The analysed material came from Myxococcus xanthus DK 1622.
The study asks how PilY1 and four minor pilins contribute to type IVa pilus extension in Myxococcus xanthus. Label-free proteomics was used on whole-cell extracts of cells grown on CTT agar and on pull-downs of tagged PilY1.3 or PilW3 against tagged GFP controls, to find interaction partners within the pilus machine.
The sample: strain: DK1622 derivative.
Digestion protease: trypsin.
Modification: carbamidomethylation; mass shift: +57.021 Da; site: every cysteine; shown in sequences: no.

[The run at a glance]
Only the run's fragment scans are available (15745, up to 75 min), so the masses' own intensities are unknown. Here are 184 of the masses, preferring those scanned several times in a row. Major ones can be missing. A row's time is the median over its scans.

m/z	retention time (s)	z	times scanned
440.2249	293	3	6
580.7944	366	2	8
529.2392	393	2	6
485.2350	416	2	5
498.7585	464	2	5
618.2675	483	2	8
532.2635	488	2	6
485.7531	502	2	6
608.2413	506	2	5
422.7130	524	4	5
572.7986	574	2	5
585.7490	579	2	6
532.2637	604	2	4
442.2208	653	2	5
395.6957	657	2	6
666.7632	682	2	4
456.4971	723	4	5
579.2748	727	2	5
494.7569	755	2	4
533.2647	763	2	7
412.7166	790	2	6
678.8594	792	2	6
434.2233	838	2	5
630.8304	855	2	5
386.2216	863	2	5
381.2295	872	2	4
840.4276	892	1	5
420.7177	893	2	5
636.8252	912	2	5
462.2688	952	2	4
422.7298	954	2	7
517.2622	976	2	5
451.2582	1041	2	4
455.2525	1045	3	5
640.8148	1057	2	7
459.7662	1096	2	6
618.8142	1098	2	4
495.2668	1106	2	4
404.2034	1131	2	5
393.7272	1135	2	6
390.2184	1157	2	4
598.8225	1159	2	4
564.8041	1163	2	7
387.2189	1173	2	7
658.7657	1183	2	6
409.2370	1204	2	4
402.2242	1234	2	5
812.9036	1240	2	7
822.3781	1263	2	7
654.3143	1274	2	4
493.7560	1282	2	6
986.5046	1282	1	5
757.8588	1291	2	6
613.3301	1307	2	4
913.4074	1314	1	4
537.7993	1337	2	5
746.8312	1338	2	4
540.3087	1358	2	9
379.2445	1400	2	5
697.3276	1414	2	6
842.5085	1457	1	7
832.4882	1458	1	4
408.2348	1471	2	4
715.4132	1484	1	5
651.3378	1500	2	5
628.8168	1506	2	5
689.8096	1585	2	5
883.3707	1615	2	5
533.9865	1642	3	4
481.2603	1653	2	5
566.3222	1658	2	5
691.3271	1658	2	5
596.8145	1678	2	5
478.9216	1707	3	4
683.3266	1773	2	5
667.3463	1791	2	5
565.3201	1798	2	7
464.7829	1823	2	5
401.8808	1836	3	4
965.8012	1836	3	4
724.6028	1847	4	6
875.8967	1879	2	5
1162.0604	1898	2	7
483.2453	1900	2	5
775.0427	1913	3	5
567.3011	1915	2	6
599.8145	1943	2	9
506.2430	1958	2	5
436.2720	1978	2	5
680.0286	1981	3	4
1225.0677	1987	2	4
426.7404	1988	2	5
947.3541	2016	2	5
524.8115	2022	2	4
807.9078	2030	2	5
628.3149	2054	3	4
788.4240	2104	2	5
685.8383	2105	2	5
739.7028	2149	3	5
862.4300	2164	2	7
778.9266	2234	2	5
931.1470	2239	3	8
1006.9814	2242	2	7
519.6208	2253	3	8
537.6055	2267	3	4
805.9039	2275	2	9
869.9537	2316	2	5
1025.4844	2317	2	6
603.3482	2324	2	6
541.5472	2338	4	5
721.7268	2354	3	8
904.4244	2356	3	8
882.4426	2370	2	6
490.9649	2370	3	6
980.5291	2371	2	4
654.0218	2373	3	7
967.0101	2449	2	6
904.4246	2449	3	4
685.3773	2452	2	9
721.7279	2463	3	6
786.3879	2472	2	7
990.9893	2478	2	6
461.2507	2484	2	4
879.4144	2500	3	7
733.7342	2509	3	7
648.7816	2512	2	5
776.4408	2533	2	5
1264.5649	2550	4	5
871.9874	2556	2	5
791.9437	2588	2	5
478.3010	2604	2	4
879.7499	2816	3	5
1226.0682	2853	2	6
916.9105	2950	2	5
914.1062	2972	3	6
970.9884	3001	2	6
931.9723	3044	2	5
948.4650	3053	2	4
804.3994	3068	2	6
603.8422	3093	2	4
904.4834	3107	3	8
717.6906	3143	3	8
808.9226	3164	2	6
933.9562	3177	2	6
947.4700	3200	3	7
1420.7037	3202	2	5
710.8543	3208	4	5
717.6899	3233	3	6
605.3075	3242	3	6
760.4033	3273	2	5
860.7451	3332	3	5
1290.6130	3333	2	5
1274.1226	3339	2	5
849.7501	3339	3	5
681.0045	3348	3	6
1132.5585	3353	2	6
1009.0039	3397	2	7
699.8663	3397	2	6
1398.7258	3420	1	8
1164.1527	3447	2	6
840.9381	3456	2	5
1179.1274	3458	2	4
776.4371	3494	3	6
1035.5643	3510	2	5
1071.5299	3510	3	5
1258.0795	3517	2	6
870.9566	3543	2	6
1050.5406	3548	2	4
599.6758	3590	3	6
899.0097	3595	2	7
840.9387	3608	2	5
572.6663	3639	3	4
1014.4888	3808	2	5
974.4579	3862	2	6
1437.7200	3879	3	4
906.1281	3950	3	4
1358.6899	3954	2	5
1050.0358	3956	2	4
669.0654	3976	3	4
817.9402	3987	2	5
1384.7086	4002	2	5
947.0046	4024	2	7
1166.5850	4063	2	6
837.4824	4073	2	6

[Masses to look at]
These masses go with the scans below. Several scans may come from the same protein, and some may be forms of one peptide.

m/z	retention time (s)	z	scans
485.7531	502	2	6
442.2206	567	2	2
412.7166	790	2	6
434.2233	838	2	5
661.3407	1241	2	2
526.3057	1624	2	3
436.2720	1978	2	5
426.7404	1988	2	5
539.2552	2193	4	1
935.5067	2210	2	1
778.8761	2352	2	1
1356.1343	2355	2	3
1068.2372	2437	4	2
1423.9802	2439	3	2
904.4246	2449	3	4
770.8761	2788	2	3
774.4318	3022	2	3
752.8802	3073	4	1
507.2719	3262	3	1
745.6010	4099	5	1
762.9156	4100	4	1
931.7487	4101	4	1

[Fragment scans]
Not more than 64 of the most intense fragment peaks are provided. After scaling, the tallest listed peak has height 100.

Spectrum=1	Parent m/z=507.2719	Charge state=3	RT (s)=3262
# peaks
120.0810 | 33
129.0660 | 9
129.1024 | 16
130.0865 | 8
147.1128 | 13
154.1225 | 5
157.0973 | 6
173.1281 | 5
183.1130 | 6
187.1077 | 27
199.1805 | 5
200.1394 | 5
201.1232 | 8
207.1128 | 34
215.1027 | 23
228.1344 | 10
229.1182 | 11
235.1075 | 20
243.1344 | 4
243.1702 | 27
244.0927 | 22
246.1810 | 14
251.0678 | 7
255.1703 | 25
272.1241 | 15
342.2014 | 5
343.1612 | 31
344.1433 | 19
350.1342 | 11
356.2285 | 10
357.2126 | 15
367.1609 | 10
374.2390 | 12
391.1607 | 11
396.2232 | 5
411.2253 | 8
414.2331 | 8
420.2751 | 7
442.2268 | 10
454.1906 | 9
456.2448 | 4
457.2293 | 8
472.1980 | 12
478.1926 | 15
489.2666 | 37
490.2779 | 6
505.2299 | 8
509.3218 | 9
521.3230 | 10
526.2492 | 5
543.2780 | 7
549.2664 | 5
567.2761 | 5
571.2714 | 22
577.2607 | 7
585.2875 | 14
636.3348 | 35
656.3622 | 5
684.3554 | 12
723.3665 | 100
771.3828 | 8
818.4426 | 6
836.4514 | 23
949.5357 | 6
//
Matched peaks: 147.1128 = y1 +K; 246.1810 = y2 +V; 374.2390 = y3 +Q; 489.2666 = y4 +D; 636.3348 = y5 +F; 723.3665 = y6 +S; 836.4514 = y7 +L; 949.5357 = y8 +L; 129.0660 = b2 +AG; 228.1344 = b3 +V; 343.1612 = b4 +D; 442.2268 = b5 +V; 571.2714 = b6 +E; 684.3554 = b7 +L; 129.1024 = y1-H2O; 130.0865 = y1-NH3; 356.2285 = y3-H2O; 357.2126 = y3-NH3; 818.4426 = y7-H2O; 200.1394 = a3; 414.2331 = a5; 543.2780 = a6; 656.3622 = a7; 157.0973 = GV internal; 173.1281 = LS-CO internal; 183.1130 = LS-H2O internal; 187.1077 = VD-CO internal; 201.1232 = LS internal; 207.1128 = SF-CO internal; 215.1027 = VD internal; 229.1182 = VE internal; 235.1075 = SF internal; 243.1344 = EL internal; 244.0927 = DQ internal; 272.1241 = GVD internal; 342.2014 = VEL internal; 344.1433 = DVE internal; 350.1342 = SFD internal; 391.1607 = FDQ internal; 457.2293 = DVEL internal; 478.1926 = SFDQ internal; 120.0810 = F immonium
Candidate peptides:
- AGVDVELLSFDQVK: 99%
From: TonB-dependent transporter Oar (oar, P38370)

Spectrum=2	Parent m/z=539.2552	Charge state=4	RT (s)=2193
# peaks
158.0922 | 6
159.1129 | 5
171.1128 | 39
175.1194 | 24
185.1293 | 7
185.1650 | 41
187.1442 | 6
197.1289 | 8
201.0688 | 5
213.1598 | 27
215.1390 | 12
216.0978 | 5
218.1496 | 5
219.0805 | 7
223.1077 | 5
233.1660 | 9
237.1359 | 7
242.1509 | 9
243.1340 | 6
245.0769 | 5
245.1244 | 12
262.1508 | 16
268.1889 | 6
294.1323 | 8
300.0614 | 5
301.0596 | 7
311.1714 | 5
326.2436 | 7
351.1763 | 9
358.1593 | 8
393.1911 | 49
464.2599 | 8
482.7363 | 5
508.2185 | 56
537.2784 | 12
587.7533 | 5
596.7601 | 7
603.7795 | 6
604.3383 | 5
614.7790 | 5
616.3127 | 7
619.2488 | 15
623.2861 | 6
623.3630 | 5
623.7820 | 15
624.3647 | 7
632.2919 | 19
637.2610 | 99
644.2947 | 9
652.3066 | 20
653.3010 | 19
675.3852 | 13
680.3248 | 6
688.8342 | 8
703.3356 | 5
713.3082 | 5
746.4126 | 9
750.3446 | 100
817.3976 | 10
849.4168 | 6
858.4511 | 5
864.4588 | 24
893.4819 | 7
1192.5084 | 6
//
Matched peaks: 175.1194 = y1 +R; 262.1508 = y2 +S; 393.1911 = y3 +M; 508.2185 = y4 +D; 637.2610 = y5 +E; 750.3446 = y6 +I; 849.4168 = y7 +V; 171.1128 = b2 +LG; 242.1509 = b3 +A; 858.4511 = b8; 653.3010 = b12^2+; 158.0922 = y1-NH3; 245.1244 = y2-NH3; 619.2488 = y5-H2O; 311.1714 = b4-H2O; 644.2947 = b12-H2O^2+; 185.1650 = VI-CO internal; 201.0688 = MS-H2O internal; 213.1598 = VI internal; 215.1390 = IE-CO internal; 216.0978 = GAS internal; 219.0805 = MS internal; 243.1340 = IE internal; 245.0769 = ED internal; 358.1593 = IED internal
Candidate peptides:
- LGASYTHKDMNSVIEDMSR: 99%
From: TonB-dependent transporter Oar (oar, P38370)

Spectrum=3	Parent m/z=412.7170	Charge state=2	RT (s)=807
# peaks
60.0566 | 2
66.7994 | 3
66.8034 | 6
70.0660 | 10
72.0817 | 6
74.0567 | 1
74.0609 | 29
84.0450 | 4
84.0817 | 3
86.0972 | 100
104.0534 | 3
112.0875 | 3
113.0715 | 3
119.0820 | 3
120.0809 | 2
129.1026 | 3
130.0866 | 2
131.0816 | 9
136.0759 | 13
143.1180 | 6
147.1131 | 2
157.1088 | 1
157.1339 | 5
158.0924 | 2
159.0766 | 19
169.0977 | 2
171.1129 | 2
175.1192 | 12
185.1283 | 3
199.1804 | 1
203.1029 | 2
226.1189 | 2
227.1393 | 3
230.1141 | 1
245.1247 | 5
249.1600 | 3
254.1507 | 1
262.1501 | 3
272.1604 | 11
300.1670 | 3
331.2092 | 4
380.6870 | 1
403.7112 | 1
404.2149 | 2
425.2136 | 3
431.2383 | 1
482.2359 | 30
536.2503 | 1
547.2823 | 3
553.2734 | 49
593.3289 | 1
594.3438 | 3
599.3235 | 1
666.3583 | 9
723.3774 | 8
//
Matched peaks: 175.1192 = y1 +R; 262.1501 = y2 +S; 425.2136 = y3 +Y; 482.2359 = y4 +G; 553.2734 = y5 +A; 666.3583 = y6 +L; 723.3774 = y7 +G; 159.0766 = b2 +TG; 272.1604 = b3 +L; 157.1088 = y1-H2O; 158.0924 = y1-NH3; 245.1247 = y2-NH3; 536.2503 = y5-NH3; 254.1507 = b3-H2O; 74.0609 = a1; 131.0816 = a2; 403.7112 = prec-H2O^2+; 143.1180 = GL-CO internal; 157.1339 = LA-CO internal; 171.1129 = GL internal; 185.1283 = LA internal; 86.0972 = L/I immonium; 112.0875 = R-NH3 immonium; 136.0759 = Y immonium
Candidate peptides:
- TGLAGYSR: 99%
From: TonB-dependent transporter Oar (oar, P38370)

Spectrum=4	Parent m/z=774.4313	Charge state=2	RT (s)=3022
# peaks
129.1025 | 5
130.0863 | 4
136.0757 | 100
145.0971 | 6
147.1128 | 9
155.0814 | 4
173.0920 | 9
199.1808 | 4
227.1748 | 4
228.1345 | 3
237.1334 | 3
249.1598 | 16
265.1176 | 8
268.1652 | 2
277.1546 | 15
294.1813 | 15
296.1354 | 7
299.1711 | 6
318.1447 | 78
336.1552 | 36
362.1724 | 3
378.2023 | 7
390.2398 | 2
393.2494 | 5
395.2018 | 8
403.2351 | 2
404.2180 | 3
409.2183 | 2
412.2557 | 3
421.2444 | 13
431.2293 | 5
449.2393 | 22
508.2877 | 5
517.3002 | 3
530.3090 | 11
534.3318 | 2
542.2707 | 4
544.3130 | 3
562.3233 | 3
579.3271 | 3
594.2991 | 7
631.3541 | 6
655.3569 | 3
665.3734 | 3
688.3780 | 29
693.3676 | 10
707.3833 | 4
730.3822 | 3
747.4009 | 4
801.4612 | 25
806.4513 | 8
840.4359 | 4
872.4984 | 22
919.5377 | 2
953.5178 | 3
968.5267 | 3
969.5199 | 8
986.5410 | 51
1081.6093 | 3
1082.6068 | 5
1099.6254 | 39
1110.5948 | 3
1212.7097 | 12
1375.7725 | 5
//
Matched peaks: 147.1128 = y1 +K; 294.1813 = y2 +F; 393.2494 = y3 +V; 530.3090 = y4 +H; 631.3541 = y5 +T; 688.3780 = y6 +G; 801.4612 = y7 +L; 872.4984 = y8 +A; 986.5410 = y9 +N; 1099.6254 = y10 +L; 1212.7097 = y11 +L; 1375.7725 = y12 +Y; 173.0920 = b2 +AT; 336.1552 = b3 +Y; 449.2393 = b4 +L; 562.3233 = b5 +L; 747.4009 = b7 +NA; 129.1025 = y1-H2O; 130.0863 = y1-NH3; 277.1546 = y2-NH3; 968.5267 = y9-H2O; 969.5199 = y9-NH3; 1081.6093 = y10-H2O; 1082.6068 = y10-NH3; 155.0814 = b2-H2O; 318.1447 = b3-H2O; 431.2293 = b4-H2O; 544.3130 = b5-H2O; 730.3822 = b7-NH3; 145.0971 = a2; 421.2444 = a4; 534.3318 = a5; 199.1808 = LL-CO internal; 227.1748 = LL internal; 228.1345 = LN internal; 237.1334 = HV internal; 265.1176 = TY internal; 296.1354 = GTH internal; 299.1711 = LNA internal; 378.2023 = TYL internal; 390.2398 = YLL internal; 395.2018 = GTHV internal; 409.2183 = LGTH internal; 412.2557 = LLNA internal; 136.0757 = Y immonium
Candidate peptides:
- ATYLLNALGTHVFK: 99%
From: TonB-dependent transporter Oar (oar, P38370)

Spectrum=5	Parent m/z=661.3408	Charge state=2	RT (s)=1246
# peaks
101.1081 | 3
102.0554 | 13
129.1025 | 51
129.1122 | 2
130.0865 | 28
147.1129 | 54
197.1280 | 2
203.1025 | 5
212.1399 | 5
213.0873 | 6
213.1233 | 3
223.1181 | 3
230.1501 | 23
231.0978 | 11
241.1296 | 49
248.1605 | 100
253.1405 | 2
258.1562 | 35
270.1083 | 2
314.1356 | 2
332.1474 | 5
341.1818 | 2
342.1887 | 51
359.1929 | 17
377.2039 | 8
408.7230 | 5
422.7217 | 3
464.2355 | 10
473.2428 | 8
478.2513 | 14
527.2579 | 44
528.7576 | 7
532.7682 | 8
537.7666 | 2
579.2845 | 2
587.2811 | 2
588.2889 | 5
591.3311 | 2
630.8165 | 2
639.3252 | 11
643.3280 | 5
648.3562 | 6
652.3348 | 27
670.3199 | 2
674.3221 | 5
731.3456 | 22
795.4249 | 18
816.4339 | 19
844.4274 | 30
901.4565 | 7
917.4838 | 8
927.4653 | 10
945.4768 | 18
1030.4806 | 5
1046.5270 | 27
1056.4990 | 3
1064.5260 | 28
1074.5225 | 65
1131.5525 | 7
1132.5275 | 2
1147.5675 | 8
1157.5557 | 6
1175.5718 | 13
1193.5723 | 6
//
Matched peaks: 147.1129 = y1 +K; 248.1605 = y2 +T; 377.2039 = y3 +E; 478.2513 = y4 +T; 591.3311 = y5 +L; 648.3562 = y6 +G; 795.4249 = y7 +F; 1064.5260 = y10 +PGD; 532.7682 = y10^2+; 258.1562 = b2 +TR; 527.2579 = b5 +PGD; 674.3221 = b6 +F; 731.3456 = b7 +G; 844.4274 = b8 +L; 422.7217 = b8^2+; 945.4768 = b9 +T; 473.2428 = b9^2+; 1074.5225 = b10 +E; 537.7666 = b10^2+; 1175.5718 = b11 +T; 588.2889 = b11^2+; 129.1025 = y1-H2O; 130.0865 = y1-NH3; 230.1501 = y2-H2O; 359.1929 = y3-H2O; 241.1296 = b2-NH3; 927.4653 = b9-H2O; 464.2355 = b9-H2O^2+; 528.7576 = b10-H2O^2+; 1157.5557 = b11-H2O; 579.2845 = b11-H2O^2+; 816.4339 = a8; 917.4838 = a9; 1046.5270 = a10; 1147.5675 = a11; 652.3348 = prec-H2O^2+; 203.1025 = TE-CO internal; 213.0873 = TE-H2O internal; 231.0978 = TE internal; 270.1083 = PGD internal; 314.1356 = TET-H2O internal; 332.1474 = TET internal; 587.2811 = PGDFGL internal; 101.1081 = K immonium; 102.0554 = E immonium; 129.1122 = R immonium
Candidate peptides:
- TRPGDFGLTETK: 99%
From: TonB-dependent transporter Oar (oar, P38370)

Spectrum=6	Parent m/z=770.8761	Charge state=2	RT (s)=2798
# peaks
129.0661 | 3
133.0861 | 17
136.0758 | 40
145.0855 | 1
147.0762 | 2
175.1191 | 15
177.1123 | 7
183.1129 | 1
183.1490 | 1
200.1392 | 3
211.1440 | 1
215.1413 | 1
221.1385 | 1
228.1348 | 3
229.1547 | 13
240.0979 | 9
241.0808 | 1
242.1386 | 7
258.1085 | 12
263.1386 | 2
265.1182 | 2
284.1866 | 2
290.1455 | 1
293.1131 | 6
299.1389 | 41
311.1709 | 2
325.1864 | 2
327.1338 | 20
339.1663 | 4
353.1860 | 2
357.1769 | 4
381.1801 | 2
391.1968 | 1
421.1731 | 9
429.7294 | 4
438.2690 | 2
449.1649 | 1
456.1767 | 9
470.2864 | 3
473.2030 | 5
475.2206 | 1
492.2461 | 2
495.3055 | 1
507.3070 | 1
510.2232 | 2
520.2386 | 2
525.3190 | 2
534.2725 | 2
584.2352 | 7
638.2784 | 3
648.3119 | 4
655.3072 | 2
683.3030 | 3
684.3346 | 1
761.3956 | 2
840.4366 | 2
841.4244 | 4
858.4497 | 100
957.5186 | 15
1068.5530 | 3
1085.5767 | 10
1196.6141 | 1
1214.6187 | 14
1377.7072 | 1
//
Matched peaks: 175.1191 = y1 +R; 290.1455 = y2 +D; 534.2725 = y4 +LM; 648.3119 = y5 +N; 761.3956 = y6 +L; 858.4497 = y7 +P; 429.7294 = y7^2+; 957.5186 = y8 +V; 1085.5767 = y9 +Q; 1214.6187 = y10 +E; 327.1338 = b2 +YY; 456.1767 = b3 +E; 584.2352 = b4 +Q; 683.3030 = b5 +V; 840.4366 = y7-H2O; 841.4244 = y7-NH3; 1068.5530 = y9-NH3; 1196.6141 = y10-H2O; 299.1389 = a2; 655.3072 = a5; 183.1490 = PL-CO internal; 200.1392 = QV-CO internal; 211.1440 = PL internal; 228.1348 = QV internal; 240.0979 = EQ-H2O internal; 258.1085 = EQ internal; 265.1182 = YE-CO internal; 293.1131 = YE internal; 325.1864 = QVP internal; 339.1663 = EQV-H2O internal; 357.1769 = EQV internal; 421.1731 = YEQ internal; 438.2690 = QVPL internal; 520.2386 = YEQV internal; 684.3346 = PLNLMD internal; 136.0758 = Y immonium
Candidate peptides:
- YYEQVPLNLMDR: 99%
From: TonB-dependent transporter Oar (oar, P38370)

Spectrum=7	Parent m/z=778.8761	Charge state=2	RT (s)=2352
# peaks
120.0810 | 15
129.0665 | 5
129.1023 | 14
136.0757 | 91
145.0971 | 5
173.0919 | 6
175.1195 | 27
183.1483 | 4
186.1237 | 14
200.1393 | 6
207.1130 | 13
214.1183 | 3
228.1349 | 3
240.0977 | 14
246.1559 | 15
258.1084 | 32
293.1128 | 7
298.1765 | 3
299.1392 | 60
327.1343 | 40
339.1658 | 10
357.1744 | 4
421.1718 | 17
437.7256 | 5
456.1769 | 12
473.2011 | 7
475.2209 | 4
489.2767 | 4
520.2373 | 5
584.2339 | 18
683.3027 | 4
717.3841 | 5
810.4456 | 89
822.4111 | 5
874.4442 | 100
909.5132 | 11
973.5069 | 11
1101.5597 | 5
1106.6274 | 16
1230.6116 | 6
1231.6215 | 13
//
Against scan 6, this peptide measures about 16.00 Da heavier. Recurring here: that scan's b2, b3, b4, b5 and y1. Shifted by that mass, divided by the ion's charge: that scan's y7 to 874.4442, y7^2+ to 437.7256, y8 to 973.5069, y9 to 1101.5597, y10 to 1230.6116.
Matched peaks: 175.1195 = y1 +R; 874.4442 = y7; 437.7256 = y7^2+; 973.5069 = y8 +V; 1101.5597 = y9 +Q; 1230.6116 = y10 +E; 327.1343 = b2 +YY; 456.1769 = b3 +E; 584.2339 = b4 +Q; 683.3027 = b5 +V; 810.4456 = y7-CH4SO; 909.5132 = y8-CH4SO; 299.1392 = a2; 200.1393 = QV-CO internal; 228.1349 = QV internal; 240.0977 = EQ-H2O internal; 258.1084 = EQ internal; 293.1128 = YE internal; 339.1658 = EQV-H2O internal; 357.1744 = EQV internal; 421.1718 = YEQ internal; 520.2373 = YEQV internal; 136.0757 = Y immonium
Candidate peptides:
- YYEQVPLNLM[+15.9949]DR: 90%
From: TonB-dependent transporter Oar (oar, P38370)

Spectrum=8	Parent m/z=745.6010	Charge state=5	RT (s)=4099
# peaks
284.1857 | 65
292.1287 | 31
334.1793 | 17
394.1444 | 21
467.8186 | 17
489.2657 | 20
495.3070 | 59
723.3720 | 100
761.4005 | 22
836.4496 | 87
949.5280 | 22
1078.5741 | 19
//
Compared with scan 1, the neutral mass is about 2204.17 Da heavier. Recurring here: scan 1's y4, y6, y7 and y8.
Matched peaks: 489.2657 = y4; 723.3720 = y6 +SF; 836.4496 = y7 +L; 949.5280 = y8 +L; 1078.5741 = y9 +E; 292.1287 = b2 +YQ
Candidate peptides:
- YQANAKATYLLNALGTHVFKAGVDVELLSFDQVK: 60%
From: TonB-dependent transporter Oar (oar, P38370), if the peptide is right

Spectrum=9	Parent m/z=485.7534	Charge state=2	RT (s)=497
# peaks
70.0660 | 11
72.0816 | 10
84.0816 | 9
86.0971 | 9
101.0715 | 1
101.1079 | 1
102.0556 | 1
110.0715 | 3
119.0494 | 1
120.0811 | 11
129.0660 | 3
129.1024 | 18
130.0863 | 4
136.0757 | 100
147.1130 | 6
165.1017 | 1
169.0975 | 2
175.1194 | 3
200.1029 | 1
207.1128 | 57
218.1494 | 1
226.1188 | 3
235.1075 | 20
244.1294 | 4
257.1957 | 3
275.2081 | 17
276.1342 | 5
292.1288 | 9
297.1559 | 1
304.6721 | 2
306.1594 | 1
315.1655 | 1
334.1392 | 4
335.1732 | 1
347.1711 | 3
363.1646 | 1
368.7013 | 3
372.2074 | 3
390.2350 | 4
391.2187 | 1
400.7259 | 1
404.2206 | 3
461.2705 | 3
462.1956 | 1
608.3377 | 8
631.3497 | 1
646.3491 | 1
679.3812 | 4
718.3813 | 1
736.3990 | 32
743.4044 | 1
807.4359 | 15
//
Matched peaks: 147.1130 = y1 +K; 275.2081 = y2 +K; 390.2350 = y3 +D; 461.2705 = y4 +A; 608.3377 = y5 +F; 304.6721 = y5^2+; 679.3812 = y6 +A; 736.3990 = y7 +G; 368.7013 = y7^2+; 807.4359 = y8 +A; 404.2206 = y8^2+; 235.1075 = b2 +YA; 292.1288 = b3 +G; 363.1646 = b4 +A; 129.1024 = y1-H2O; 130.0863 = y1-NH3; 257.1957 = y2-H2O; 718.3813 = y7-H2O; 207.1128 = a2; 335.1732 = a4; 101.0715 = AG-CO internal; 129.0660 = AG internal; 200.1029 = AGA internal; 244.1294 = DK internal; 276.1342 = GAF internal; 315.1655 = ADK internal; 334.1392 = FAD internal; 347.1711 = AGAF internal; 84.0816 = K-NH3 immonium; 101.1079 = K immonium; 120.0811 = F immonium; 136.0757 = Y immonium
Candidate peptides:
- YAGAFADKK: 99%
From: TonB-dependent transporter Oar (oar, P38370)

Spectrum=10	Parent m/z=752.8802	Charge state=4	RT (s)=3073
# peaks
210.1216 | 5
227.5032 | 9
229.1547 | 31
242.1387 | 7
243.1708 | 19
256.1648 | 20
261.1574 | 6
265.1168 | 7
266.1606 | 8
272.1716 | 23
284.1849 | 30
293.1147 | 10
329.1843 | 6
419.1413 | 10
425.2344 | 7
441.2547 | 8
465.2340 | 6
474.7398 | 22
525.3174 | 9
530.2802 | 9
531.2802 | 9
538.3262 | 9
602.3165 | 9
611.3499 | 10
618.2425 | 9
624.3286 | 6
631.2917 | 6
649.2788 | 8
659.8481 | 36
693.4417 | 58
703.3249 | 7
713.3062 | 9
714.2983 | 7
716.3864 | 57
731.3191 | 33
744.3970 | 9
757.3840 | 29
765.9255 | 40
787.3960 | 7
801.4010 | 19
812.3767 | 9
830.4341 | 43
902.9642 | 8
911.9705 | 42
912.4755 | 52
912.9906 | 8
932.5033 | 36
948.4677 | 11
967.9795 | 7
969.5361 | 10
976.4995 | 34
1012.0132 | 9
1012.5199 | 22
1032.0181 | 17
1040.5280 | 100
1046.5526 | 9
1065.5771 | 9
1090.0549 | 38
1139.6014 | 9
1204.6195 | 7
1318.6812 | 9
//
Matched peaks: 624.3286 = y11^2+; 1318.6812 = y12 +A; 659.8481 = y12^2+; 716.3864 = y13^2+ +L; 765.9255 = y14^2+ +V; 830.4341 = y15^2+ +E; 911.9705 = y16^2+ +Y; 976.4995 = y17^2+ +E; 1012.0132 = y18^2+ +A; 1040.5280 = y19^2+ +G; 1090.0549 = y20^2+ +V; 1139.6014 = y21^2+ +V; 618.2425 = b6; 731.3191 = b7 +I; 266.1606 = y2-H2O; 530.2802 = y4-H2O; 902.9642 = y16-H2O^2+; 967.9795 = y17-NH3^2+; 1032.0181 = y19-NH3^2+; 713.3062 = b7-H2O; 714.2983 = b7-NH3; 812.3767 = b8-H2O; 703.3249 = a7; 256.1648 = VVG internal; 265.1168 = YT internal; 293.1147 = EY internal; 329.1843 = LGAS internal; 419.1413 = SSDE internal; 912.4755 = y16^2+ isotope
Candidate peptides:
- AQSSDEIVVGAEYEVLANTRLGASYTHK: 90%
From: TonB-dependent transporter Oar (oar, P38370)

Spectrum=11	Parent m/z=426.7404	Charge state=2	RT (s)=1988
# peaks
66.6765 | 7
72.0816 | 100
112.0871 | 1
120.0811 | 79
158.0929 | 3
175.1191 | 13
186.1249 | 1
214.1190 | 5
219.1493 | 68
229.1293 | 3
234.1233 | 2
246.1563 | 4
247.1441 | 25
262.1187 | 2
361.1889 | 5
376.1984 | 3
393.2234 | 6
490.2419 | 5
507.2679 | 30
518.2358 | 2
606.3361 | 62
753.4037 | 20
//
Matched peaks: 175.1191 = y1 +R; 246.1563 = y2 +A; 393.2234 = y3 +F; 507.2679 = y4 +N; 606.3361 = y5 +V; 753.4037 = y6 +F; 247.1441 = b2 +VF; 158.0929 = y1-NH3; 376.1984 = y3-NH3; 490.2419 = y4-NH3; 219.1493 = a2; 186.1249 = VN-CO internal; 214.1190 = VN internal; 234.1233 = NF-CO internal; 262.1187 = NF internal; 361.1889 = FVN internal; 72.0816 = V immonium; 112.0871 = R-NH3 immonium; 120.0811 = F immonium
Candidate peptides:
- VFVNFAR: 99%
From: TonB-dependent transporter Oar (oar, P38370)

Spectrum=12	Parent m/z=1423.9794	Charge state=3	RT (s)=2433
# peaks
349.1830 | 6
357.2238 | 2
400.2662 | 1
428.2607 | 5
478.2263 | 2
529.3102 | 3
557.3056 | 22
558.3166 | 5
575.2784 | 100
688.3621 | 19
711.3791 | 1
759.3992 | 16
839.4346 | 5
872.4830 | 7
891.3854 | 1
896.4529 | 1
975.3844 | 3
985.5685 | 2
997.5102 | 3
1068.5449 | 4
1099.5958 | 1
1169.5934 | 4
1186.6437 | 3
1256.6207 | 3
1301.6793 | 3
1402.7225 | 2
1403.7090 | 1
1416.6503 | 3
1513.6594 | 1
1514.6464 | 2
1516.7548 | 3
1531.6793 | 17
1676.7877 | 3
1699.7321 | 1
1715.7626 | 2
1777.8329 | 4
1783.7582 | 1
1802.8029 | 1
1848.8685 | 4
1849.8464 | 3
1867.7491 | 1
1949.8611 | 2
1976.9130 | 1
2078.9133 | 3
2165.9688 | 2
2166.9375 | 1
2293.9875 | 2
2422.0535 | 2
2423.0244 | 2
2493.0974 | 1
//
Matched peaks: 349.1830 = y3 +SSR; 478.2263 = y4 +E; 575.2784 = y5 +P; 688.3621 = y6 +I; 759.3992 = y7 +A; 872.4830 = y8 +L; 985.5685 = y9 +L; 1099.5958 = y10 +N; 1186.6437 = y11 +S; 1301.6793 = y12 +D; 1402.7225 = y13 +T; 1516.7548 = y14 +N; 1676.7877 = y15 +C; 1777.8329 = y16 +T; 1848.8685 = y17 +A; 1976.9130 = y18 +Q; 357.2238 = b3 +RSL; 428.2607 = b4 +A; 557.3056 = b5 +E; 711.3791 = b7 +PG; 839.4346 = b8 +Q; 896.4529 = b9 +G; 997.5102 = b10 +T; 1068.5449 = b11 +A; 1169.5934 = b12 +T; 1256.6207 = b13 +S; 1416.6503 = b14 +C; 1531.6793 = b15 +D; 1715.7626 = b17 +PS; 1802.8029 = b18 +S; 1949.8611 = b19 +F; 2078.9133 = b20 +E; 2293.9875 = b22 +SQ; 2422.0535 = b23 +Q; 2493.0974 = b24 +A; 1699.7321 = b32^2+; 1513.6594 = b15-H2O; 1514.6464 = b15-NH3; 400.2662 = a4; 529.3102 = a5
Candidate peptides:
- RSLAEPGQGTATSCDPSSFESQQATCNTDSNLLAIPESSR: 99%
From: TonB-dependent transporter Oar (oar, P38370)

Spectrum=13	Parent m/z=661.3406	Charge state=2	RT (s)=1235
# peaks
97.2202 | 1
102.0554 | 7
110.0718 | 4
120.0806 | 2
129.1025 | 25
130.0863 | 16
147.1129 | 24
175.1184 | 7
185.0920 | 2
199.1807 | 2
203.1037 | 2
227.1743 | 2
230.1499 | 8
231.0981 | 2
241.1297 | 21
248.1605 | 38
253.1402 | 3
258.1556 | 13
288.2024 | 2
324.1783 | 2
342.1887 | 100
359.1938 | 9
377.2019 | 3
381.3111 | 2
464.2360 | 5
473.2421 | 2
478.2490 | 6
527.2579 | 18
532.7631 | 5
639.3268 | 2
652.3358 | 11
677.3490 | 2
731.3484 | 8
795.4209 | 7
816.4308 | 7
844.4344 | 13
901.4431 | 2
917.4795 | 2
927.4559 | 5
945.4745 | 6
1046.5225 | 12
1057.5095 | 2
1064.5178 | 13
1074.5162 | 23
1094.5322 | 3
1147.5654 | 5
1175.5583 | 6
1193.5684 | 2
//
Same precursor as scan 5 and at about the same time. Shared peaks include scan 5's b11, y1, y2, y3, y4, y7, y10 and y10^2+.
Matched peaks: 147.1129 = y1 +K; 248.1605 = y2 +T; 377.2019 = y3 +E; 478.2490 = y4 +T; 795.4209 = y7 +FGL; 1064.5178 = y10 +PGD; 532.7631 = y10^2+; 258.1556 = b2 +TR; 527.2579 = b5 +PGD; 731.3484 = b7 +FG; 844.4344 = b8 +L; 945.4745 = b9 +T; 473.2421 = b9^2+; 1074.5162 = b10 +E; 1175.5583 = b11 +T; 129.1025 = y1-H2O; 130.0863 = y1-NH3; 230.1499 = y2-H2O; 359.1938 = y3-H2O; 1046.5225 = y10-H2O; 241.1297 = b2-NH3; 927.4559 = b9-H2O; 464.2360 = b9-H2O^2+; 1057.5095 = b10-NH3; 816.4308 = a8; 917.4795 = a9; 1147.5654 = a11; 652.3358 = prec-H2O^2+; 203.1037 = TE-CO internal; 231.0981 = TE internal; 102.0554 = E immonium; 120.0806 = F immonium
Candidate peptides:
- TRPGDFGLTETK: 99%
From: TonB-dependent transporter Oar (oar, P38370)

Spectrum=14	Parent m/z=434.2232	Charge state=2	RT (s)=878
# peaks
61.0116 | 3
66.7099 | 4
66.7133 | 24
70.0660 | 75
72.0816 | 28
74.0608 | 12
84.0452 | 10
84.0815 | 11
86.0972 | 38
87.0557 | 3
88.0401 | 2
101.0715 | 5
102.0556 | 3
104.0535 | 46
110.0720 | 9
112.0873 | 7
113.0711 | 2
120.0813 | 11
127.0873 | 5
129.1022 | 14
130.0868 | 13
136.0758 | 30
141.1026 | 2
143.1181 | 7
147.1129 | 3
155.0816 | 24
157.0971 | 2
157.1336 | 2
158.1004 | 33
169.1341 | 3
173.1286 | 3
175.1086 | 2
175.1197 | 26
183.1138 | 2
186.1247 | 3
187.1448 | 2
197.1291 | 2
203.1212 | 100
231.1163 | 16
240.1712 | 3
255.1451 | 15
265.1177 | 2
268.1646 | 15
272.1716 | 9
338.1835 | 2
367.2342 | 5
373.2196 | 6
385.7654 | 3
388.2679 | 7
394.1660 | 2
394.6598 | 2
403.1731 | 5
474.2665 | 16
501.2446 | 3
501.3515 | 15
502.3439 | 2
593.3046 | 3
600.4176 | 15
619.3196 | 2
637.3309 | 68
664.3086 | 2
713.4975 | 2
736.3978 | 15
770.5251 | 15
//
Matched peaks: 175.1197 = y1 +R; 272.1716 = y2 +P; 373.2196 = y3 +T; 474.2665 = y4 +T; 637.3309 = y5 +Y; 736.3978 = y6 +V; 231.1163 = b2 +MV; 255.1451 = y2-NH3; 619.3196 = y5-H2O; 203.1212 = a2; 265.1177 = YT internal; 70.0660 = P immonium; 72.0816 = V immonium; 74.0608 = T immonium; 104.0535 = M immonium; 112.0873 = R-NH3 immonium; 136.0758 = Y immonium
Candidate peptides:
- MVYTTPR: 99%
From: TonB-dependent transporter Oar (oar, P38370)

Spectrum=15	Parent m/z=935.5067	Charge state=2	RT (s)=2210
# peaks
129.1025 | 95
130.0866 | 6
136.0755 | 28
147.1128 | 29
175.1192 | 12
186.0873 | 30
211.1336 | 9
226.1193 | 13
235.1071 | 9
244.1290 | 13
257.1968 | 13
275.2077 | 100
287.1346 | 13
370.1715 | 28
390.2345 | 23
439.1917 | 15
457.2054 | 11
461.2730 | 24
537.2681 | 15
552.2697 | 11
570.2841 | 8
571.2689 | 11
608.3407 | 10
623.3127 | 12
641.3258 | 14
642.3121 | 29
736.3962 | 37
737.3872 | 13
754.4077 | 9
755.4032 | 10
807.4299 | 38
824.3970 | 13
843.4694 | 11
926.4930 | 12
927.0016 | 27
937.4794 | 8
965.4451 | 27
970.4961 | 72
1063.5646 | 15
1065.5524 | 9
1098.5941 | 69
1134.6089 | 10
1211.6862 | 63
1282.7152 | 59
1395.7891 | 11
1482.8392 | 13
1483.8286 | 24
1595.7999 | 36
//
Relative to scan 9, this peptide measures about 899.51 Da heavier. The peaks in common include scan 9's y1, y2, y3, y4, y5, y7 and y8. Moved by the same mass: that scan's b2 to 1134.6089 (b11 here).
Matched peaks: 147.1128 = y1 +K; 275.2077 = y2 +K; 390.2345 = y3 +D; 461.2730 = y4 +A; 608.3407 = y5 +F; 736.3962 = y7 +GA; 807.4299 = y8 +A; 970.4961 = y9 +Y; 1098.5941 = y10 +K; 1211.6862 = y11 +L; 1282.7152 = y12 +A; 1395.7891 = y13 +L; 1482.8392 = y14 +S; 186.0873 = b2 +AN; 287.1346 = b3 +T; 1063.5646 = b10; 1134.6089 = b11 +A; 1595.7999 = b16; 129.1025 = y1-H2O; 130.0866 = y1-NH3; 257.1968 = y2-H2O; 370.1715 = b4-H2O; 457.2054 = b5-H2O; 570.2841 = b6-H2O; 571.2689 = b6-NH3; 641.3258 = b7-H2O; 642.3121 = b7-NH3; 754.4077 = b8-H2O; 755.4032 = b8-NH3; 926.4930 = prec-H2O^2+; 927.0016 = prec-NH3^2+; 235.1071 = YA internal; 244.1290 = DK internal; 136.0755 = Y immonium
Candidate peptides:
- ANTTSLALKYAGAFADKK: 99%
From: TonB-dependent transporter Oar (oar, P38370)

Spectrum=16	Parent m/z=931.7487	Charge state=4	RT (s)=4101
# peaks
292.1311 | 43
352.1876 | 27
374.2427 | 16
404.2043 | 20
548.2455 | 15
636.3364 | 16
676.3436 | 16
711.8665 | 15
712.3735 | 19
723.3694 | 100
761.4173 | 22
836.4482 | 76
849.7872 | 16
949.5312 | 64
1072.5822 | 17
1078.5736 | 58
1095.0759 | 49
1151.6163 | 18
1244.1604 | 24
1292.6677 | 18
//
Against scan 1, the neutral mass is about 2204.17 Da heavier. The peaks in common include scan 1's y3, y5, y6, y7 and y8.
Matched peaks: 374.2427 = y3 +QVK; 636.3364 = y5 +FD; 723.3694 = y6 +S; 836.4482 = y7 +L; 949.5312 = y8 +L; 1078.5736 = y9 +E; 1292.6677 = y11 +DV; 1095.0759 = y20^2+; 1151.6163 = y21^2+ +L; 1244.1604 = y23^2+ +NA; 292.1311 = b2 +YQ; 548.2455 = b5 +ANA; 676.3436 = b6 +K; 711.8665 = b13^2+; 849.7872 = b24^3+; 712.3735 = b13^2+ isotope
Candidate peptides:
- YQANAKATYLLNALGTHVFKAGVDVELLSFDQVK: 90%
From: TonB-dependent transporter Oar (oar, P38370)

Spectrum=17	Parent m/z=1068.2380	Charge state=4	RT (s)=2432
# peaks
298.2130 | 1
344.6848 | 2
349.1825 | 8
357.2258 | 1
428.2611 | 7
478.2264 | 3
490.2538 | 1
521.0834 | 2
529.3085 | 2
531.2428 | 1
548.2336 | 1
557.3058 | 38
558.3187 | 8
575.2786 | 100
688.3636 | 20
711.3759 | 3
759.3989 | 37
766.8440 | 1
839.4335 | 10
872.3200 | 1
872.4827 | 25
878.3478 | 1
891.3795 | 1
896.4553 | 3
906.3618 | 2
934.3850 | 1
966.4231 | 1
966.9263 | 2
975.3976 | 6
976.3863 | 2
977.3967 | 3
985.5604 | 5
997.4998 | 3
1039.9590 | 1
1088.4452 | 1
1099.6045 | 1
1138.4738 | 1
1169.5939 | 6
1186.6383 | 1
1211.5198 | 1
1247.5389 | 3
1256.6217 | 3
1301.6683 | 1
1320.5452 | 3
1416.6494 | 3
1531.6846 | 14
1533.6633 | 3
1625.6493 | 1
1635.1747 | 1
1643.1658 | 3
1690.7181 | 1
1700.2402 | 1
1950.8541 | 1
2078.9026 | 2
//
The same neutral mass as scan 12, in a different charge state and at about the same time. Recurring here: that scan's y5, y6, y7, y8, y9, y10, y11 and y12.
Matched peaks: 349.1825 = y3 +SSR; 478.2264 = y4 +E; 575.2786 = y5 +P; 688.3636 = y6 +I; 344.6848 = y6^2+; 759.3989 = y7 +A; 872.4827 = y8 +L; 985.5604 = y9 +L; 1099.6045 = y10 +N; 1186.6383 = y11 +S; 1301.6683 = y12 +D; 357.2258 = b3 +RSL; 428.2611 = b4 +A; 557.3058 = b5 +E; 711.3759 = b7 +PG; 839.4335 = b8 +Q; 896.4553 = b9 +G; 997.4998 = b10 +T; 1169.5939 = b12 +AT; 1256.6217 = b13 +S; 1416.6494 = b14 +C; 1531.6846 = b15 +D; 2078.9026 = b20; 1039.9590 = b20^2+; 1211.5198 = b23^2+ +SQQ; 1643.1658 = b31^2+; 490.2538 = b10-H2O^2+; 966.4231 = b19-H2O^2+; 966.9263 = b19-NH3^2+; 1533.6633 = b29-H2O^2+; 1690.7181 = b32-H2O^2+; 529.3085 = a5; 298.2130 = LLA internal; 548.2336 = PSSFE internal
Candidate peptides:
- RSLAEPGQGTATSCDPSSFESQQATCNTDSNLLAIPESSR: 99%
From: TonB-dependent transporter Oar (oar, P38370)

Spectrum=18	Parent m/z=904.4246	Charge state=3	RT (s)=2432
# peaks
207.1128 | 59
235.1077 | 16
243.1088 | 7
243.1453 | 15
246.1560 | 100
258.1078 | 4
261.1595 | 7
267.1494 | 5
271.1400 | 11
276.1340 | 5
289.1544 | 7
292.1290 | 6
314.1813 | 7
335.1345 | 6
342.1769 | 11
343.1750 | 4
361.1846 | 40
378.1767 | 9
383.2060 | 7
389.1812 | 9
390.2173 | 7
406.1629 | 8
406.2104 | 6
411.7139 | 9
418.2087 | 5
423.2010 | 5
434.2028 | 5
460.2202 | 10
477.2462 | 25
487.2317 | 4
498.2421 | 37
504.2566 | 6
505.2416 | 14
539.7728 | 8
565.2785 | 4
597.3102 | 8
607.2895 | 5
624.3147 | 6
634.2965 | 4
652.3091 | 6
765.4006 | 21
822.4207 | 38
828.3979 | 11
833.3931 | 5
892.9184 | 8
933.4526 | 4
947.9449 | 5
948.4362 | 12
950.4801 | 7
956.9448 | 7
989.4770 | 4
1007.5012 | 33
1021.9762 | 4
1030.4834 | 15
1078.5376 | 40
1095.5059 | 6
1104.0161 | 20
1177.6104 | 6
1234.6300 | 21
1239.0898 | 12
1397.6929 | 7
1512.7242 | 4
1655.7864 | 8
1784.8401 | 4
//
Matched peaks: 246.1560 = y2 +AR; 361.1846 = y3 +D; 498.2421 = y4 +H; 597.3102 = y5 +V; 765.4006 = y7 +PA; 383.2060 = y7^2+; 822.4207 = y8 +G; 411.7139 = y8^2+; 950.4801 = y9 +Q; 1007.5012 = y10 +G; 504.2566 = y10^2+; 1078.5376 = y11 +A; 539.7728 = y11^2+; 1177.6104 = y12 +V; 1234.6300 = y13 +G; 1397.6929 = y14 +Y; 1655.7864 = y17 +GSN; 828.3979 = y17^2+; 1784.8401 = y18 +E; 892.9184 = y18^2+; 956.9448 = y19^2+ +Q; 1030.4834 = y20^2+ +F; 1104.0161 = y21^2+ +F; 1239.0898 = y25^2+; 235.1077 = b2 +AY; 292.1290 = b3 +G; 505.2416 = b6 +GGV; 652.3091 = b7 +F; 343.1750 = y3-H2O; 933.4526 = y9-NH3; 947.9449 = y19-H2O^2+; 948.4362 = y19-NH3^2+; 1021.9762 = y20-NH3^2+; 487.2317 = b6-H2O; 634.2965 = b7-H2O; 207.1128 = a2; 477.2462 = a6; 624.3147 = a7; 243.1088 = GQG internal; 258.1078 = QE internal; 271.1400 = GGGV internal; 276.1340 = FQ internal; 335.1345 = NYG internal; 423.2010 = FFQ internal; 434.2028 = NYGV internal
Candidate peptides:
- AYGGGVFFQEGSNYGVAGQGPAVHDAR: 99%
From: TonB-dependent transporter Oar (oar, P38370)

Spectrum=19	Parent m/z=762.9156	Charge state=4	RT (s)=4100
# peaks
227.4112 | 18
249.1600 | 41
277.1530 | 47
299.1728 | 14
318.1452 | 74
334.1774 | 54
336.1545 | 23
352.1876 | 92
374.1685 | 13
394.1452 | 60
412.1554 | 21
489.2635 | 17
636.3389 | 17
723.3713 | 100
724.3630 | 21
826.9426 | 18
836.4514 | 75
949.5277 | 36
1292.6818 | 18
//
Relative to scan 16, this peptide measures about 675.33 Da lighter. Shared peaks include that scan's y5, y6, y7, y8 and y11.
Matched peaks: 489.2635 = y4; 636.3389 = y5 +F; 723.3713 = y6 +S; 836.4514 = y7 +L; 949.5277 = y8 +L; 1292.6818 = y11 +DVE; 336.1545 = b3 +ATY; 318.1452 = b3-H2O; 249.1600 = YL-CO internal; 277.1530 = YL internal; 299.1728 = LNA internal
Candidate peptides:
- ATYLLNALGTHVFKAGVDVELLSFDQVK: 90%
From: TonB-dependent transporter Oar (oar, P38370)

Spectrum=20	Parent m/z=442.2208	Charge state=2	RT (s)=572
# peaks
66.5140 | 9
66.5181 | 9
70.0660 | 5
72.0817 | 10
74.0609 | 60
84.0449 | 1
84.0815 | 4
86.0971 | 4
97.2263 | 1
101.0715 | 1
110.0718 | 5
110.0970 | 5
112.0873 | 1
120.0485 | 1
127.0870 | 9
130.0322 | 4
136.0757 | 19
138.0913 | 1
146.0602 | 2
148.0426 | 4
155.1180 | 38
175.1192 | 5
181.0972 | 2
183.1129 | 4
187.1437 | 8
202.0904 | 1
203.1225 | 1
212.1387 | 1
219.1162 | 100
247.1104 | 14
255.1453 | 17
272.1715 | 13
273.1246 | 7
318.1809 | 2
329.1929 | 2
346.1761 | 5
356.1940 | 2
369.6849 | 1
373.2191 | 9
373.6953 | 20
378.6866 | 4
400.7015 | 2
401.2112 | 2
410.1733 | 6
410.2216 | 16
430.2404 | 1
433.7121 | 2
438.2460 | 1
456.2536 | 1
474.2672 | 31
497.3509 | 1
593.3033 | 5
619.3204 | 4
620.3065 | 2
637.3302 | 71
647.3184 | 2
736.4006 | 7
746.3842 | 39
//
Relative to scan 14, this peptide measures about 16.00 Da heavier. Recurring here: that scan's y1, y2, y3, y4, y5 and y6. Moved by the same mass: that scan's b2 to 247.1104.
Matched peaks: 175.1192 = y1 +R; 272.1715 = y2 +P; 373.2191 = y3 +T; 474.2672 = y4 +T; 637.3302 = y5 +Y; 736.4006 = y6 +V; 247.1104 = b2 +M[+15.9949]V; 410.1733 = b3 +Y; 255.1453 = y2-NH3; 356.1940 = y3-NH3; 456.2536 = y4-H2O; 619.3204 = y5-H2O; 620.3065 = y5-NH3; 183.1129 = b2-CH4SO; 346.1761 = b3-CH4SO; 120.0485 = a1; 219.1162 = a2; 410.2216 = prec-CH4SO^2+; 433.7121 = prec-NH3^2+; 70.0660 = P immonium; 72.0817 = V immonium; 74.0609 = T immonium; 112.0873 = R-NH3 immonium; 136.0757 = Y immonium
Candidate peptides:
- M[+15.9949]VYTTPR: 99%
From: TonB-dependent transporter Oar (oar, P38370)

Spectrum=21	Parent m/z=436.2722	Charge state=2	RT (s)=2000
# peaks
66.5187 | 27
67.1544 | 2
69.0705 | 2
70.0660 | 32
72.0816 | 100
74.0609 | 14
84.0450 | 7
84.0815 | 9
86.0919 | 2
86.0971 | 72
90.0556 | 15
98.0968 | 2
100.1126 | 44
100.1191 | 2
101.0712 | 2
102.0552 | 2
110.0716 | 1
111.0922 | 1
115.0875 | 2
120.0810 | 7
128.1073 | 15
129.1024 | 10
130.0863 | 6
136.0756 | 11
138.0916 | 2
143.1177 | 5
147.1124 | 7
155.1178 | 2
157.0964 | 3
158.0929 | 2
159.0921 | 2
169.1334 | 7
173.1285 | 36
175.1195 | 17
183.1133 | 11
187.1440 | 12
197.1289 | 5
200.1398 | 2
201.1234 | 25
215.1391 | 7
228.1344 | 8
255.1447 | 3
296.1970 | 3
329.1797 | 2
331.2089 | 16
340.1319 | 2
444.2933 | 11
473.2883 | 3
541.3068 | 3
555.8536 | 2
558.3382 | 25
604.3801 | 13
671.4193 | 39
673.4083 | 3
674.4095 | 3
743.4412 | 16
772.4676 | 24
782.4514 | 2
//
Matched peaks: 175.1195 = y1 +R; 331.2089 = y3 +GV; 444.2933 = y4 +L; 558.3382 = y5 +N; 671.4193 = y6 +L; 772.4676 = y7 +T; 201.1234 = b2 +VT; 158.0929 = y1-NH3; 541.3068 = y5-NH3; 183.1133 = b2-H2O; 296.1970 = b3-H2O; 173.1285 = a2; 129.1024 = GV-CO internal; 157.0964 = GV internal; 187.1440 = TL-CO internal; 197.1289 = TL-H2O internal; 200.1398 = LN-CO internal; 215.1391 = TL internal; 228.1344 = LN internal; 329.1797 = TLN internal; 72.0816 = V immonium; 74.0609 = T immonium; 86.0971 = L/I immonium
Candidate peptides:
- VTLNLGVR: 99%
From: TonB-dependent transporter Oar (oar, P38370)

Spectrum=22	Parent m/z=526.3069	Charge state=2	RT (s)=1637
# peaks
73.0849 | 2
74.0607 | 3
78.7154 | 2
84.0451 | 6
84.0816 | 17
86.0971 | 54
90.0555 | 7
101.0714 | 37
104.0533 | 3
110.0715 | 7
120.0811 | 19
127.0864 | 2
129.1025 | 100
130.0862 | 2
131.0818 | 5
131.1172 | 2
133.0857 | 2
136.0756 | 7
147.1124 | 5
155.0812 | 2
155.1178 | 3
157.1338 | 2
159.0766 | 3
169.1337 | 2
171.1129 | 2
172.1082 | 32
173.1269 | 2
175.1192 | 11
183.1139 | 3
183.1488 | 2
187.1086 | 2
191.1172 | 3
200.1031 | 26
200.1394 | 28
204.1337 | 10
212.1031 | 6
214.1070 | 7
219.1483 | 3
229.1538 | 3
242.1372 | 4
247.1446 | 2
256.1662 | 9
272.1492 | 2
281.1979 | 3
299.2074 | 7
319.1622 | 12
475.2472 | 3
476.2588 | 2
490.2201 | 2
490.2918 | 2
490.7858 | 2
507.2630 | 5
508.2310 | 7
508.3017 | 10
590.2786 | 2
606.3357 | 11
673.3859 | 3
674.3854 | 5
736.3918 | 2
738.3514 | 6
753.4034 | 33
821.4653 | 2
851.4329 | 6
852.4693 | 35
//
Against scan 11, this peptide measures about 199.13 Da heavier. Recurring here: scan 11's y1, y4, y5 and y6.
Matched peaks: 175.1192 = y1 +R; 507.2630 = y4 +NFA; 606.3357 = y5 +V; 753.4034 = y6 +F; 852.4693 = y7 +V; 490.7858 = y8^2+ +K; 200.1394 = b2 +AK; 299.2074 = b3 +V; 183.1139 = b2-NH3; 281.1979 = b3-H2O; 84.0816 = K-NH3 immonium; 120.0811 = F immonium
Candidate peptides:
- AKVFVNFAR: 99%
From: TonB-dependent transporter Oar (oar, P38370)

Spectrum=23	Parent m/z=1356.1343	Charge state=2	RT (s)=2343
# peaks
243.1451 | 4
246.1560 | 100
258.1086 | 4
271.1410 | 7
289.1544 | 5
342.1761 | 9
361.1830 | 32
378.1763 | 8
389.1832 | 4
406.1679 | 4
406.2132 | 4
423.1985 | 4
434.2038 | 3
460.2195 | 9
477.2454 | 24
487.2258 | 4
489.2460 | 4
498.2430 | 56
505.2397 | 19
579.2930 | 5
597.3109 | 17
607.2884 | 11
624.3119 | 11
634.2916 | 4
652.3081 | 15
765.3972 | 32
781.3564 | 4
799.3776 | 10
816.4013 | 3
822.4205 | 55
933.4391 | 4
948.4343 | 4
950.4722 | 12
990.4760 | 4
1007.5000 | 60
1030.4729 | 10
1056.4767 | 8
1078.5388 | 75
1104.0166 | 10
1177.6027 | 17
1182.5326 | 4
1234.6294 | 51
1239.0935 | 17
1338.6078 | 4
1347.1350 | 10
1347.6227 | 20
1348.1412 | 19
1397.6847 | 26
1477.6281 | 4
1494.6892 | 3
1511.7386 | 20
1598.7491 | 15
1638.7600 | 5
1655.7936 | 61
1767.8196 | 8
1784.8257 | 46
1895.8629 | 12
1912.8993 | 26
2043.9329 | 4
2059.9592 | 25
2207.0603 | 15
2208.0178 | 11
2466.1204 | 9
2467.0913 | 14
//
Same neutral mass as scan 18, in a different charge state. The peaks in common include scan 18's y12, y13, y14, y17, y18, y20^2+, y21^2+ and y25^2+.
Matched peaks: 246.1560 = y2 +AR; 361.1830 = y3 +D; 498.2430 = y4 +H; 597.3109 = y5 +V; 765.3972 = y7 +PA; 822.4205 = y8 +G; 950.4722 = y9 +Q; 1007.5000 = y10 +G; 1078.5388 = y11 +A; 1177.6027 = y12 +V; 1234.6294 = y13 +G; 1397.6847 = y14 +Y; 1511.7386 = y15 +N; 1598.7491 = y16 +S; 1655.7936 = y17 +G; 1784.8257 = y18 +E; 1912.8993 = y19 +Q; 2059.9592 = y20 +F; 1030.4729 = y20^2+; 2207.0603 = y21 +F; 1104.0166 = y21^2+; 1239.0935 = y25^2+; 406.1679 = b5; 505.2397 = b6 +V; 652.3081 = b7 +F; 799.3776 = b8 +F; 1056.4767 = b10 +QE; 1477.6281 = b14; 2043.9329 = b21; 2466.1204 = b25; 579.2930 = y5-H2O; 933.4391 = y9-NH3; 990.4760 = y10-NH3; 1494.6892 = y15-NH3; 1638.7600 = y17-NH3; 1767.8196 = y18-NH3; 1895.8629 = y19-NH3; 948.4343 = y19-NH3^2+; 487.2258 = b6-H2O; 634.2916 = b7-H2O; 781.3564 = b8-H2O; 1182.5326 = b12-H2O; 378.1763 = a5; 477.2454 = a6; 624.3119 = a7; 1347.1350 = prec-H2O^2+; 1347.6227 = prec-NH3^2+; 258.1086 = QE internal; 271.1410 = GGGV internal; 423.1985 = AVHD internal; 434.2038 = NYGV internal
Candidate peptides:
- AYGGGVFFQEGSNYGVAGQGPAVHDAR: 99%
From: TonB-dependent transporter Oar (oar, P38370)

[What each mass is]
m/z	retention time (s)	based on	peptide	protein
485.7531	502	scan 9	YAGAFADKK	oar
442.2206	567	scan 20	M[+15.9949]VYTTPR	oar
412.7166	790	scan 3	TGLAGYSR	oar
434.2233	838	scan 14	MVYTTPR	oar
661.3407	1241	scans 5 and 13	TRPGDFGLTETK	oar
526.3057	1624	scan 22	AKVFVNFAR	oar
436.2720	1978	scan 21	VTLNLGVR	oar
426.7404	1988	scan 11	VFVNFAR	oar
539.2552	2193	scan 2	LGASYTHKDMNSVIEDMSR	oar
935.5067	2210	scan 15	ANTTSLALKYAGAFADKK	oar
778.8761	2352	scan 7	YYEQVPLNLM[+15.9949]DR	oar
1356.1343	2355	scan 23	AYGGGVFFQEGSNYGVAGQGPAVHDAR	oar
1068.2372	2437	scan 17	RSLAEPGQGTATSCDPSSFESQQATCNTDSNLLAIPESSR	oar
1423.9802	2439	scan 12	RSLAEPGQGTATSCDPSSFESQQATCNTDSNLLAIPESSR	oar
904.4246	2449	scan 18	AYGGGVFFQEGSNYGVAGQGPAVHDAR	oar
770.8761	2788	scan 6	YYEQVPLNLMDR	oar
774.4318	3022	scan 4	ATYLLNALGTHVFK	oar
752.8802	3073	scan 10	AQSSDEIVVGAEYEVLANTRLGASYTHK	oar
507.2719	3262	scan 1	AGVDVELLSFDQVK	oar
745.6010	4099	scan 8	YQANAKATYLLNALGTHVFKAGVDVELLSFDQVK (uncertain)	oar, if the peptide is right
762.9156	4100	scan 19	ATYLLNALGTHVFKAGVDVELLSFDQVK	oar
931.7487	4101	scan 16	YQANAKATYLLNALGTHVFKAGVDVELLSFDQVK	oar

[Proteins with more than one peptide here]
- Scans 1, 2, 3, 4, 5, 6, 7, 9, 10, 11, 12, 13, 14, 15, 16, 17, 18, 19, 20, 21, 22 and 23: 17 peptides of TonB-dependent transporter Oar (oar, P38370). These scans cover residues 406-435, 463-477, 525-585, 625-632, 669-689, 701-740 and 762-800 of its 1061 residues. Scan 8 may belong here too.